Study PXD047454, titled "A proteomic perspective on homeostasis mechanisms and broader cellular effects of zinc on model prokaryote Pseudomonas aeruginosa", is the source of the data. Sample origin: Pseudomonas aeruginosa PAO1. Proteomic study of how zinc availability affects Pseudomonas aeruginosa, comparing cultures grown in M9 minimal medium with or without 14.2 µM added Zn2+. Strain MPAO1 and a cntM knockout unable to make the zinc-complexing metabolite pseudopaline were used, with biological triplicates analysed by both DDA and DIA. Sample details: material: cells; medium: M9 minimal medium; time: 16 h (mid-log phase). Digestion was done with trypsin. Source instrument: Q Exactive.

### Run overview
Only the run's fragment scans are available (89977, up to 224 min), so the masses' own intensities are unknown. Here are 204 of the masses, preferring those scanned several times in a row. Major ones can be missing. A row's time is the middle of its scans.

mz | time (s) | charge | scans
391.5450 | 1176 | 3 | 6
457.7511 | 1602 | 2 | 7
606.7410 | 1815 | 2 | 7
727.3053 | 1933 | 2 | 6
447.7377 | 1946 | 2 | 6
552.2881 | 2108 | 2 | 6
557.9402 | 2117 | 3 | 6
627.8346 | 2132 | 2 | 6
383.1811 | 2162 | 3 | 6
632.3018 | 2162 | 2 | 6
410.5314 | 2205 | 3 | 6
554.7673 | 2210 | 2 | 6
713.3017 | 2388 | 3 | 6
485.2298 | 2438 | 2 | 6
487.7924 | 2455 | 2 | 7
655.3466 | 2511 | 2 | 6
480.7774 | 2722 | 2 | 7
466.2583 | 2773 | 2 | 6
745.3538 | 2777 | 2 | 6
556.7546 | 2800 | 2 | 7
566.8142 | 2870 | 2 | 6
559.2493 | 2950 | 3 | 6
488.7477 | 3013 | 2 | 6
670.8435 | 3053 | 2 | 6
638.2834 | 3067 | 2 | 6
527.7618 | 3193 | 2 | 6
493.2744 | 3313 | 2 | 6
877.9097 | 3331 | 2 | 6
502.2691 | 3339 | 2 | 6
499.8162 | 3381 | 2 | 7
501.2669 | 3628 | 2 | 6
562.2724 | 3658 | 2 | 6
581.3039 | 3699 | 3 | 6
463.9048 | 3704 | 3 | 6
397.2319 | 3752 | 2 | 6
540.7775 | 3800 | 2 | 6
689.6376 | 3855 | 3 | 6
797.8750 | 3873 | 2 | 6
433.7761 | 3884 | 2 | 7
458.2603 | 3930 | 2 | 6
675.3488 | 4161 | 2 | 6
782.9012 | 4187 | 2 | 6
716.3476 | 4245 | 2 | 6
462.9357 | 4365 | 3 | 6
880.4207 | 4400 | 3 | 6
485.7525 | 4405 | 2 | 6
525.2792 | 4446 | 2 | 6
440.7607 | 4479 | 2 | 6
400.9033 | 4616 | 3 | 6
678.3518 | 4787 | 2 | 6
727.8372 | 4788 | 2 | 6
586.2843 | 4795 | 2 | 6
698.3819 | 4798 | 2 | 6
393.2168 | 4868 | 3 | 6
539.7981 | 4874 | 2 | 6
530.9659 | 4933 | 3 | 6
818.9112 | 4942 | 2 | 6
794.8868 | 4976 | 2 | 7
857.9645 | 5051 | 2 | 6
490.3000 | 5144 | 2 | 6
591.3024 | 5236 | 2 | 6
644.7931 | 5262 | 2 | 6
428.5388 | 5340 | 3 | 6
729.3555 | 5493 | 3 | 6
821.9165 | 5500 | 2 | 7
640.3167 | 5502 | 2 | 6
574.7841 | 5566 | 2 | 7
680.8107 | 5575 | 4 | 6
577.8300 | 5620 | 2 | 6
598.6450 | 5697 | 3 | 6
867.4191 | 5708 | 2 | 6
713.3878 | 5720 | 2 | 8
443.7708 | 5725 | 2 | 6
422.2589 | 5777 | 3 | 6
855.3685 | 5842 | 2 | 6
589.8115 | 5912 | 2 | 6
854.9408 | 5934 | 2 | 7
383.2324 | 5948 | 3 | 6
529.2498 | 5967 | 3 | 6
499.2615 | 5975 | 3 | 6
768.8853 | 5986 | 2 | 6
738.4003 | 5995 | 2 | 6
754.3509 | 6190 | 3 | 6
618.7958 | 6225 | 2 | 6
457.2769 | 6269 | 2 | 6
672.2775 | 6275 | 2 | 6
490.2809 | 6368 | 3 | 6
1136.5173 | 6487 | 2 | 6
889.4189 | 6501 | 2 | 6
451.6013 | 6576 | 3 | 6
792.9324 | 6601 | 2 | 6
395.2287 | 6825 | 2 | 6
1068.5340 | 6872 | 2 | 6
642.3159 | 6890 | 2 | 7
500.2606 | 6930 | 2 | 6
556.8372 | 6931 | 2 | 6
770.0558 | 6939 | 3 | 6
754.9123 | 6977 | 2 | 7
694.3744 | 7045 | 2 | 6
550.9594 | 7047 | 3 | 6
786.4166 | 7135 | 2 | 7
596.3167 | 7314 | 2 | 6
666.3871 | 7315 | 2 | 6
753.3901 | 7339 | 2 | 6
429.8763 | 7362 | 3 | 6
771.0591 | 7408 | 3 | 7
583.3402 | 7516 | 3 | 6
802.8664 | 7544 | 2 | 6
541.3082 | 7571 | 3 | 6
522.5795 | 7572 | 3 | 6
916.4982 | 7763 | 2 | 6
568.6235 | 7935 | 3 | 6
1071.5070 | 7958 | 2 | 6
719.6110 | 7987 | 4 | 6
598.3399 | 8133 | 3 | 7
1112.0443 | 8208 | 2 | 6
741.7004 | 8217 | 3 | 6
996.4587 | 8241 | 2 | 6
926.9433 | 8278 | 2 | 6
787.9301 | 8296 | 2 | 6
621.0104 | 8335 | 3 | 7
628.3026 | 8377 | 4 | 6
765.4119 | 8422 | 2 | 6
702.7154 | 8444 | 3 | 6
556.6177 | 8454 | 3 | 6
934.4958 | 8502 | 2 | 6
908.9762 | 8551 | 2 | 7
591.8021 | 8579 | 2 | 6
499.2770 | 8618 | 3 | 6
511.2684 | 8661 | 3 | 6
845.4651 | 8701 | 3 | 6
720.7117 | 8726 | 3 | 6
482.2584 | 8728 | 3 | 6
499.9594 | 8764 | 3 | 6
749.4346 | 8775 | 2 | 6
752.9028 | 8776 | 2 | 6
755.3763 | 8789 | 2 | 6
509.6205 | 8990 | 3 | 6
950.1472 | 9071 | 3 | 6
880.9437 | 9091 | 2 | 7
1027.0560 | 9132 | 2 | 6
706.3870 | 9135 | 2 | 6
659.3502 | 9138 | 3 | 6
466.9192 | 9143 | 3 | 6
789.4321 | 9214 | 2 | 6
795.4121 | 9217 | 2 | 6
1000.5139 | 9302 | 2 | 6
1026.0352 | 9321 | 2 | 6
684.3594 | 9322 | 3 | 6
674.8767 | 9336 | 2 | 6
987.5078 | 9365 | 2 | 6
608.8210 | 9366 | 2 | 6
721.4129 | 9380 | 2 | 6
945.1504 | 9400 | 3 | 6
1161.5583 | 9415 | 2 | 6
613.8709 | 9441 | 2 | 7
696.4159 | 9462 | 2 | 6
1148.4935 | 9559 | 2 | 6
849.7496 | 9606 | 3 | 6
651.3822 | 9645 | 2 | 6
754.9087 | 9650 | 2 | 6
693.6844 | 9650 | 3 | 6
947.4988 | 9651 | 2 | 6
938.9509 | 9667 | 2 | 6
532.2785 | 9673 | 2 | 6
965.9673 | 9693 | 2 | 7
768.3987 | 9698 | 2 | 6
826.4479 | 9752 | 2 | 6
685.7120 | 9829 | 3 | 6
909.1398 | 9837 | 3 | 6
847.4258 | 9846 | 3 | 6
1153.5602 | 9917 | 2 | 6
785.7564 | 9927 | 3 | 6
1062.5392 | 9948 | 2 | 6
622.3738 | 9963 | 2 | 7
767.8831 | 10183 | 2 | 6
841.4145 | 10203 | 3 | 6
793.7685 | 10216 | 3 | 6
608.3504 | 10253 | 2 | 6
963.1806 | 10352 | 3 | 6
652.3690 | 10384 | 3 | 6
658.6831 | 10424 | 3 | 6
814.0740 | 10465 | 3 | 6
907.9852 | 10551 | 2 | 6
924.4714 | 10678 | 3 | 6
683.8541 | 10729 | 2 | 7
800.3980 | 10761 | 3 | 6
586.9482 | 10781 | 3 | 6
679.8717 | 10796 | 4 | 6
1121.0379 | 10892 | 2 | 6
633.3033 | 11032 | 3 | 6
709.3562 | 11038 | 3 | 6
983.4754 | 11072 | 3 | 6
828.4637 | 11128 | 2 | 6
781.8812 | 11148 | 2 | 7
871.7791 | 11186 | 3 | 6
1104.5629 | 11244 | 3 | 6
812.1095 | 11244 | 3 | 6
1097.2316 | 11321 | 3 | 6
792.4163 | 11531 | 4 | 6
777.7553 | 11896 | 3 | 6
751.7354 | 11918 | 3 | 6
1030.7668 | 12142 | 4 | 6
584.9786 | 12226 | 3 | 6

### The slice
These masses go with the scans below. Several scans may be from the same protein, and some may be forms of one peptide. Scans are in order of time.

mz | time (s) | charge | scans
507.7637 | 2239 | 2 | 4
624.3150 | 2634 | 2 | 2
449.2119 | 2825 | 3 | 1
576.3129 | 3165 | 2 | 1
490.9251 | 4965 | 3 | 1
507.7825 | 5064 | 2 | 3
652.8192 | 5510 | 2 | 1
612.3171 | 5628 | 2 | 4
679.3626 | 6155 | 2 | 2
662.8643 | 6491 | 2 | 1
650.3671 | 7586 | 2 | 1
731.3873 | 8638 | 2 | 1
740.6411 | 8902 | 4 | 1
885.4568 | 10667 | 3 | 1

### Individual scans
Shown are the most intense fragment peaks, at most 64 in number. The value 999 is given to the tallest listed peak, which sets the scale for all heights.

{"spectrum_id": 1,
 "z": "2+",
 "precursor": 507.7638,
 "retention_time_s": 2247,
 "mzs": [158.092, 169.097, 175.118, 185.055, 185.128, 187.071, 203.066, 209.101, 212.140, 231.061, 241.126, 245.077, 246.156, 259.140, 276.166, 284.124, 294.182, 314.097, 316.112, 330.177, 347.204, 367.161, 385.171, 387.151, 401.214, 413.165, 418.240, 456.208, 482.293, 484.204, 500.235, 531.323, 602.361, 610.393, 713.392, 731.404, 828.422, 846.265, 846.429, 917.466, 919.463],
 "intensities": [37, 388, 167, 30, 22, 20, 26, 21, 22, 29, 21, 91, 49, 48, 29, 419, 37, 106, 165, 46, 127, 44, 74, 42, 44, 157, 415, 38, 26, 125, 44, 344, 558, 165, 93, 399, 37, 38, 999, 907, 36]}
Matched peaks:
* 158.09 = y1-NH3
* 169.10 = b2
* 175.12 = y1
* 185.13 = AI internal
* 187.07 = AD internal
* 245.08 = DE internal
* 259.14 = y2-NH3
* 276.17 = y2
* 284.12 = b3
* 316.11 = ADE internal
* 330.18 = y3-NH3
* 347.20 = y3
* 385.17 = a4
* 387.15 = ADEA internal
* 401.21 = y4-NH3
* 413.17 = b4
* 418.24 = y4
* 456.21 = a5
* 484.20 = b5
* 531.32 = y5
* 602.36 = y6
* 713.39 = y7-H2O
* 731.40 = y7
* 828.42 = y8-H2O
* 846.43 = y8
* 917.47 = y9
ID: PADEAIAATR [90%]
Source protein: Probable malate:quinone oxidoreductase 2 (mqo2, Q9HVF1)

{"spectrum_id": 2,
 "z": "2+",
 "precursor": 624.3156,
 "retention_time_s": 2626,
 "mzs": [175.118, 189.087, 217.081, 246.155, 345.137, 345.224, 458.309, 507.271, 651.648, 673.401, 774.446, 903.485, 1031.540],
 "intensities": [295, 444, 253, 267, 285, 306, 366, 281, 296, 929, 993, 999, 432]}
Matched peaks:
* 175.12 = y1
* 189.09 = a2
* 217.08 = b2
* 246.16 = y2
* 345.14 = b3
* 345.22 = y3
* 458.31 = y4
* 507.27 = y9-H2O²⁺
* 673.40 = y6
* 774.45 = y7
* 903.49 = y8
* 1031.54 = y9
ID: SEQETSQLVAR [99%]
Source protein: Type III pantothenate kinase (coaX, Q9HWC1)

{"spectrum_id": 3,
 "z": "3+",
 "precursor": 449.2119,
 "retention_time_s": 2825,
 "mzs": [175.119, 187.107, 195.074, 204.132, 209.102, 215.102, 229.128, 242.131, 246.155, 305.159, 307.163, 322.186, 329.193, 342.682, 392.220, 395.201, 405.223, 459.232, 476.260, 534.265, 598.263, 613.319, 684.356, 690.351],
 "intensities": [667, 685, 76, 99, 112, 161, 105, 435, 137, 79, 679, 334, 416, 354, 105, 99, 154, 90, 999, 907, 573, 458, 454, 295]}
Matched peaks: nothing assigned
ID: not identified

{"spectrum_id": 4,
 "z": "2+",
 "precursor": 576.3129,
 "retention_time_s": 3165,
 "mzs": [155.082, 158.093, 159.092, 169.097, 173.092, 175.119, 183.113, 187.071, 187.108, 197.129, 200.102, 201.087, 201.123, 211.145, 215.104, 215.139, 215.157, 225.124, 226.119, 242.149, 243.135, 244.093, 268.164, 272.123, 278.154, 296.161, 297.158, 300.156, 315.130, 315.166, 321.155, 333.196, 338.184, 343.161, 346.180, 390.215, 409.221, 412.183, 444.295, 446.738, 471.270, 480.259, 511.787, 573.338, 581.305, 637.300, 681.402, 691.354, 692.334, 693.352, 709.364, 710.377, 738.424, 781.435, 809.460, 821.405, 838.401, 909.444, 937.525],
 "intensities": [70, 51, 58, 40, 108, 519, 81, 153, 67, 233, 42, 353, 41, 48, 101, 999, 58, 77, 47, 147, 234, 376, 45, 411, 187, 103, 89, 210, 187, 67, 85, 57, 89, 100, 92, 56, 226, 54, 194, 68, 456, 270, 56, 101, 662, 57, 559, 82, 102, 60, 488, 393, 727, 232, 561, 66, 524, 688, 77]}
Matched peaks:
* 158.09 = y1-NH3
* 175.12 = y1
* 187.11 = a2
* 200.10 = GAA internal
* 215.10 = b2
* 226.12 = AGP internal
* 244.09 = DGA internal
* 268.16 = GPL internal
* 272.12 = b3
* 315.13 = DGAA internal
* 315.17 = a4
* 343.16 = b4
* 471.27 = y5
* 681.40 = y7
* 738.42 = y8
* 809.46 = y9
* 937.53 = y11
ID: VDGAAGPLPAGAR [99%]
Source protein: Fatty acid hydroxylase domain-containing protein (PA2122, Q9I1Z3)
Probable co-eluting peptide: ELAEQTAAYR [z=2] - b2 243.14, y2 338.18, y3 409.22, y4 480.26, y5 581.31, y6 709.36, y7 838.40, y8 909.44

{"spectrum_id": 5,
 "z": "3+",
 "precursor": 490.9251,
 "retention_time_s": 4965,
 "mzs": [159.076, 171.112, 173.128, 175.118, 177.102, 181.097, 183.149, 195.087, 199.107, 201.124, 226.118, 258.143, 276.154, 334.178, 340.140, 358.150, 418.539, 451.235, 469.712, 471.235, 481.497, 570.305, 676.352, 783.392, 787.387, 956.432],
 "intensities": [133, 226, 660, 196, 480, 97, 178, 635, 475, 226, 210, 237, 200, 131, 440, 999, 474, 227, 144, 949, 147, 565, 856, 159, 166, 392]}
Matched peaks:
* 159.08 = TG internal
* 195.09 = b2
* 226.12 = PQ internal
* 258.14 = y2-H2O
* 276.15 = y2
* 334.18 = b6²⁺
* 340.14 = b3-H2O
* 358.15 = b3
* 451.24 = y8²⁺
* 471.24 = b4
* 570.31 = b5
* 676.35 = y6
* 787.39 = y7-NH3
ID: HGYLVPQTGELEK [99%]
Source protein: N-acetylmuramoyl-L-alanine amidase (ampDh2, Q9HT86)

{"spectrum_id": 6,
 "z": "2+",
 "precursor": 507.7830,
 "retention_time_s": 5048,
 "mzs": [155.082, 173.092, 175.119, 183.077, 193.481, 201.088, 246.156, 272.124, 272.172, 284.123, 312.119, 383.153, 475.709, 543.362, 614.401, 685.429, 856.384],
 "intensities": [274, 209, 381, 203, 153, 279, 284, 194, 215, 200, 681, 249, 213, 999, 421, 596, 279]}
Matched peaks:
* 173.09 = a2
* 175.12 = y1
* 183.08 = b2-H2O
* 201.09 = b2
* 246.16 = y2
* 272.12 = AEA internal
* 312.12 = b3-H2O
* 383.15 = b4-H2O
* 543.36 = y5
* 614.40 = y6
* 685.43 = y7
ID: EAEAAALLAR [99%]
Source protein: Probable Resistance-Nodulation-Cell Division (RND) efflux membrane fusion protein (PA3523, Q9HY86)

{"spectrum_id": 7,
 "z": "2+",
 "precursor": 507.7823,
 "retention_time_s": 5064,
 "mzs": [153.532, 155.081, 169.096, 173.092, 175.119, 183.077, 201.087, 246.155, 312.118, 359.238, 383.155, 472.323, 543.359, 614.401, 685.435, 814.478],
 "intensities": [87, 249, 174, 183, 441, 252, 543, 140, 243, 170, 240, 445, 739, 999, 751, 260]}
The same precursor as scan 6 and at about the same time. Recurring here: scan 6's b2, y1, y2, y5, y6 and y7.
Matched peaks:
* 173.09 = a2
* 175.12 = y1
* 183.08 = b2-H2O
* 201.09 = b2
* 246.16 = y2
* 312.12 = b3-H2O
* 359.24 = y3
* 383.16 = b4-H2O
* 472.32 = y4
* 543.36 = y5
* 614.40 = y6
* 685.44 = y7
* 814.48 = y8
ID: EAEAAALLAR [99%]
Source protein: Probable Resistance-Nodulation-Cell Division (RND) efflux membrane fusion protein (PA3523, Q9HY86)

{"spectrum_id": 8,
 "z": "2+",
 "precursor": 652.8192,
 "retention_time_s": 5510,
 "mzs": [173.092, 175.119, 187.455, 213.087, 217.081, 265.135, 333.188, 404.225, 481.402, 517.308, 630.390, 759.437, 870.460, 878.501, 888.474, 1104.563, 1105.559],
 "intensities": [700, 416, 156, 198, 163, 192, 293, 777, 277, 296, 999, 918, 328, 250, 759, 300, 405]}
Matched peaks:
* 173.09 = a2
* 175.12 = y1
* 217.08 = SE internal
* 333.19 = y3
* 404.23 = y4
* 517.31 = y5
* 630.39 = y6
* 759.44 = y7
* 870.46 = y8-H2O
* 888.47 = y8
* 1104.56 = y10
* 1105.56 = y10+i
ID: EASEEELLASAR [99%]
Source protein: Imidazolonepropionase (hutI, Q9HU91)

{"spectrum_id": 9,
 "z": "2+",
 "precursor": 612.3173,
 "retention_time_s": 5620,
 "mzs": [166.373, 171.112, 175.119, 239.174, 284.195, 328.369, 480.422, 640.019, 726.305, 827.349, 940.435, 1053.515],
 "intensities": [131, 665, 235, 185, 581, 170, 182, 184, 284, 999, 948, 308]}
Matched peaks:
* 171.11 = b2
* 175.12 = y1
* 284.20 = b3
* 726.31 = y6
* 827.35 = y7
* 940.44 = y8
* 1053.52 = y9
ID: VALLTDESYGR [99%]
Source protein: Probable Resistance-Nodulation-Cell Division (RND) efflux membrane fusion protein (PA3523, Q9HY86)

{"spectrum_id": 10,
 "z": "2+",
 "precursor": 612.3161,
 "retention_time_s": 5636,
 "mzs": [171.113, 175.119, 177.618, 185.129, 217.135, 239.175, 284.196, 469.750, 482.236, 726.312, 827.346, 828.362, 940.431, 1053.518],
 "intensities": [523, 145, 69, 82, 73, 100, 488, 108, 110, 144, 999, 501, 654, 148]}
Same precursor as scan 9 and at about the same time. The peaks in common include that scan's b2, b3, y1, y6, y7, y8 and y9.
Matched peaks:
* 171.11 = b2
* 175.12 = y1
* 185.13 = AL internal
* 284.20 = b3
* 482.24 = y4
* 726.31 = y6
* 827.35 = y7
* 940.43 = y8
* 1053.52 = y9
ID: VALLTDESYGR [99%]
Source protein: Probable Resistance-Nodulation-Cell Division (RND) efflux membrane fusion protein (PA3523, Q9HY86)

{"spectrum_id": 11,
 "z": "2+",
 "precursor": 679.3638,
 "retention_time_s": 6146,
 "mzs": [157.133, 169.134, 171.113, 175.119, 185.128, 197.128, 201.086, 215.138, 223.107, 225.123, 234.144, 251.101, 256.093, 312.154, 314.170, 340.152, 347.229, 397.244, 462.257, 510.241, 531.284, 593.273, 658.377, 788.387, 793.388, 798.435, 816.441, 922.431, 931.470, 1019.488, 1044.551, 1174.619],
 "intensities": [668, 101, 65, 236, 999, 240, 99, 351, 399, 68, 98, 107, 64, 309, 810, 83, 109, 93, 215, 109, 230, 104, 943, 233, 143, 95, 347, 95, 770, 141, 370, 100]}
Matched peaks:
* 157.13 = a2
* 169.13 = PV-CO internal
* 185.13 = b2
* 197.13 = PV internal
* 201.09 = AE internal
* 234.14 = y2
* 312.15 = PVD internal
* 314.17 = b3
* 347.23 = y3
* 462.26 = y4
* 658.38 = y6
* 798.44 = y8-H2O
* 816.44 = y8
* 931.47 = y9
* 1044.55 = y10
ID: LAEIDGTPVDLSK [99%]
Source protein: Probable Resistance-Nodulation-Cell Division (RND) efflux membrane fusion protein (PA3523, Q9HY86)

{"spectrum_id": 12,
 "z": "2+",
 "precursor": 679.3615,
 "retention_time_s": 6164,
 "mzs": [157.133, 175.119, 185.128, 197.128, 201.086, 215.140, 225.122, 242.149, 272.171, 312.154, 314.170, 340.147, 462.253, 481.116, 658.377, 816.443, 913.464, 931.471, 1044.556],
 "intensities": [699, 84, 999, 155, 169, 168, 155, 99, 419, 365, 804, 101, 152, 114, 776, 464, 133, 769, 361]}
The same precursor as scan 11 and at about the same time. The peaks in common include scan 11's b2, b3, y4, y6, y8, y9 and y10.
Matched peaks:
* 157.13 = a2
* 185.13 = b2
* 197.13 = PV internal
* 201.09 = AE internal
* 312.15 = PVD internal
* 314.17 = b3
* 462.25 = y4
* 658.38 = y6
* 816.44 = y8
* 913.46 = y9-H2O
* 931.47 = y9
* 1044.56 = y10
ID: LAEIDGTPVDLSK [99%]
Source protein: Probable Resistance-Nodulation-Cell Division (RND) efflux membrane fusion protein (PA3523, Q9HY86)

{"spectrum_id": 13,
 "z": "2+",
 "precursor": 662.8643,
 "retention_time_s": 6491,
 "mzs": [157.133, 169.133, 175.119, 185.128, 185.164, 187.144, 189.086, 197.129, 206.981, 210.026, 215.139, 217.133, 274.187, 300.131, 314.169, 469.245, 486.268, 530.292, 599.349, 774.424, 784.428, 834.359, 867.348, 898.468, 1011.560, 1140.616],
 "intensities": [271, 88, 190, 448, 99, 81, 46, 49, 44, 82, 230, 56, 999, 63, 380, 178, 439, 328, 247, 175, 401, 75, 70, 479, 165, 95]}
Matched peaks:
* 157.13 = a2
* 175.12 = y1
* 185.13 = b2
* 274.19 = y2
* 300.13 = NGQ internal
* 314.17 = b3
* 469.25 = y4-NH3
* 486.27 = y4
* 599.35 = y5
* 784.43 = y7
* 898.47 = y8
* 1011.56 = y9
* 1140.62 = y10
ID: LAELNGQLPDVR [99%]
Source protein: N-acetylmuramoyl-L-alanine amidase (ampDh2, Q9HT86)

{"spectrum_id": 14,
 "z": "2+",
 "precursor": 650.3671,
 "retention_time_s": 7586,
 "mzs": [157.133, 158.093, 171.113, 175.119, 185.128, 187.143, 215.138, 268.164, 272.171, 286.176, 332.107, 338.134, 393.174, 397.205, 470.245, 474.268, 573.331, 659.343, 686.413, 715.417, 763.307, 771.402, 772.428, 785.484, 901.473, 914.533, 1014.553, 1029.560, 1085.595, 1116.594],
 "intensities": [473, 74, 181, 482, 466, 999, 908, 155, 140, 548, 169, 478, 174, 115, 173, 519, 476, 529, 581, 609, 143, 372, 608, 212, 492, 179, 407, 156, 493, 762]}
Matched peaks:
* 158.09 = y1-NH3
* 175.12 = y1
* 187.14 = a2
* 215.14 = b2
* 268.16 = b3-H2O
* 286.18 = b3
* 659.34 = y6
* 772.43 = y7
* 901.47 = y8
* 1014.55 = y9
* 1085.60 = y10
ID: TLALELAEQGVR [99%]
Source protein: Probable short-chain dehydrogenase (PA5521, Q9HT52)
Probable co-eluting peptide: LASDEVLVGLER [z=2] - b2 185.13, y4 474.27, y5 573.33, y7 785.48, y8 914.53, y9 1029.56, y10 1116.59

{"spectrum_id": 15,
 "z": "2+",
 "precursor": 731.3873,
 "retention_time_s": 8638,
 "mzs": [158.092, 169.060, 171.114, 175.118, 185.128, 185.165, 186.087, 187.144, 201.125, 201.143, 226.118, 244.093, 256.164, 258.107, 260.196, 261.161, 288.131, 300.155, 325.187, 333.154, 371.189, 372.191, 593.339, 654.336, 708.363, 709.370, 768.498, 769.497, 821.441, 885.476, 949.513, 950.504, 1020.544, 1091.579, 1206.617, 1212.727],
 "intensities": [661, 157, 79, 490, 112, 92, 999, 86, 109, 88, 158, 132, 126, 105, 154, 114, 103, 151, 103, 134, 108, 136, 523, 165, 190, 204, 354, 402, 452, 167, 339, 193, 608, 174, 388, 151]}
Matched peaks:
* 158.09 = y1-NH3
* 171.11 = LG internal
* 175.12 = y1
* 185.13 = AL internal
* 256.16 = b3
* 258.11 = DAA internal
* 300.16 = ALD internal
* 371.19 = b4
* 593.34 = y5
* 708.36 = y6
* 821.44 = y7
* 949.51 = y8
* 1020.54 = y9
* 1091.58 = y10
* 1206.62 = y11
ID: AALDAAQLDLGFTR [99%]
Source protein: Probable Resistance-Nodulation-Cell Division (RND) efflux membrane fusion protein (PA3523, Q9HY86)

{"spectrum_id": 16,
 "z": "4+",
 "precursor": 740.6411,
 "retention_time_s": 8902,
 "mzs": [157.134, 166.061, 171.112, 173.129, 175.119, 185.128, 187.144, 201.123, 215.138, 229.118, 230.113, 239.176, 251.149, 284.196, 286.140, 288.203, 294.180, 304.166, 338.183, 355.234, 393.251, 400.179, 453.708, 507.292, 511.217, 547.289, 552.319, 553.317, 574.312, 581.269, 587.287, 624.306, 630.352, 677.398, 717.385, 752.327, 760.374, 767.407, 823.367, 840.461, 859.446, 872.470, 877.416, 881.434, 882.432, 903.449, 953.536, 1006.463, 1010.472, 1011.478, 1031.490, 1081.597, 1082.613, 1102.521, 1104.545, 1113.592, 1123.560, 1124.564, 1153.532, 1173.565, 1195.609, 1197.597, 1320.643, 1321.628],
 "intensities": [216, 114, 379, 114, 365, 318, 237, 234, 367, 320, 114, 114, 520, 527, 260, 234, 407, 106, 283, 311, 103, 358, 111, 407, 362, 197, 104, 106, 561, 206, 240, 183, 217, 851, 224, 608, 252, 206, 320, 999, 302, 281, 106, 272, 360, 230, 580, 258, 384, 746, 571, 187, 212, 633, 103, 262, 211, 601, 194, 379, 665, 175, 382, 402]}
Matched peaks:
* 157.13 = a2
* 175.12 = y1
* 185.13 = b2
* 288.20 = y2
* 630.35 = y6
* 717.39 = y7
* 903.45 = y9
* 1113.59 = b11
ID: IAATDVDKEGLHALNAQVPLDASGVADLR [90%]
Source protein: Probable short-chain dehydrogenase (PA5521, Q9HT52)
Probable co-eluting peptide: IHGGSEGNATQTSIEGVFAAGDVADHVYR [z=4] - b2 251.15, y2 338.18, y4 574.31, b6 581.27, b8 752.33, y6 760.37, b9 823.37, y7 859.45, y9 1031.49, y10 1102.52, y11 1173.57

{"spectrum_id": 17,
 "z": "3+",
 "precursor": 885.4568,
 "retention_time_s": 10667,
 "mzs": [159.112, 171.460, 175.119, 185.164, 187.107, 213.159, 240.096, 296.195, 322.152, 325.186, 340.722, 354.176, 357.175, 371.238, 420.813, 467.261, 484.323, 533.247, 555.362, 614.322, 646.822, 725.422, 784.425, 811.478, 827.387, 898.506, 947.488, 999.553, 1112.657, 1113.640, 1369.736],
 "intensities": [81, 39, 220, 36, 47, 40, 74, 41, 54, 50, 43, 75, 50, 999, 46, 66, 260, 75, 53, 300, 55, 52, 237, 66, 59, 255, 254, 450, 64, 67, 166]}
Matched peaks:
* 159.11 = a2
* 175.12 = y1
* 185.16 = LV-CO internal
* 187.11 = b2
* 213.16 = LV internal
* 354.18 = b5-H2O
* 357.18 = VEQ internal
* 371.24 = y3
* 467.26 = b6-H2O
* 484.32 = y4
* 555.36 = y5
* 811.48 = y7
* 898.51 = y8
* 999.55 = y9
* 1369.74 = y12
ID: SVAGGLAESDDALVEQLTSQQALPVR [90%]
Source protein: Type III pantothenate kinase (coaX, Q9HWC1)

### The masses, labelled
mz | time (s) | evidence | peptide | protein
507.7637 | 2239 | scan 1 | PADEAIAATR | mqo2
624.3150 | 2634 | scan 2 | SEQETSQLVAR | coaX
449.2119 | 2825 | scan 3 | unlabelled | -
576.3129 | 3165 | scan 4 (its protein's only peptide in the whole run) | VDGAAGPLPAGAR | Fatty acid hydroxylase domain-containing protein (Q9I1Z3) (rests on one peptide)
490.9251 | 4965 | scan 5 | HGYLVPQTGELEK | ampDh2
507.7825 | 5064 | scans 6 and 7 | EAEAAALLAR | Probable Resistance-Nodulation-Cell Division (RND) efflux membrane fusion protein (Q9HY86)
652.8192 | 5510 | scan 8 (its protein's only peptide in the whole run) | EASEEELLASAR | hutI (rests on one peptide)
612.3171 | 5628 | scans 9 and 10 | VALLTDESYGR | Probable Resistance-Nodulation-Cell Division (RND) efflux membrane fusion protein (Q9HY86)
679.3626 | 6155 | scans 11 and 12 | LAEIDGTPVDLSK | Probable Resistance-Nodulation-Cell Division (RND) efflux membrane fusion protein (Q9HY86)
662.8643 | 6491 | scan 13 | LAELNGQLPDVR | ampDh2
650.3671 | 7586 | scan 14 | TLALELAEQGVR | Probable short-chain dehydrogenase (Q9HT52)
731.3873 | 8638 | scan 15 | AALDAAQLDLGFTR | Probable Resistance-Nodulation-Cell Division (RND) efflux membrane fusion protein (Q9HY86)
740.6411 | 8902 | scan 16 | IAATDVDKEGLHALNAQVPLDASGVADLR | Probable short-chain dehydrogenase (Q9HT52)
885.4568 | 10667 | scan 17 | SVAGGLAESDDALVEQLTSQQALPVR | coaX

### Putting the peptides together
- Scans 2 and 17: 2 peptides of Type III pantothenate kinase (coaX, Q9HWC1). These scans cover residues 23-48 and 57-67 of its 248 residues.
- Scans 5 and 13: 2 peptides of N-acetylmuramoyl-L-alanine amidase (ampDh2, Q9HT86). These scans cover residues 191-202 and 211-223 of its 259 residues.
- Scans 6, 7, 9, 10, 11, 12 and 15: 4 peptides of Probable Resistance-Nodulation-Cell Division (RND) efflux membrane fusion protein (PA3523, Q9HY86). These scans cover residues 111-120, 159-172, 239-249 and 367-379 of its 385 residues.
- Scans 14 and 16: 2 peptides of Probable short-chain dehydrogenase (PA5521, Q9HT52). These scans cover residues 30-58 and 160-171 of its 252 residues.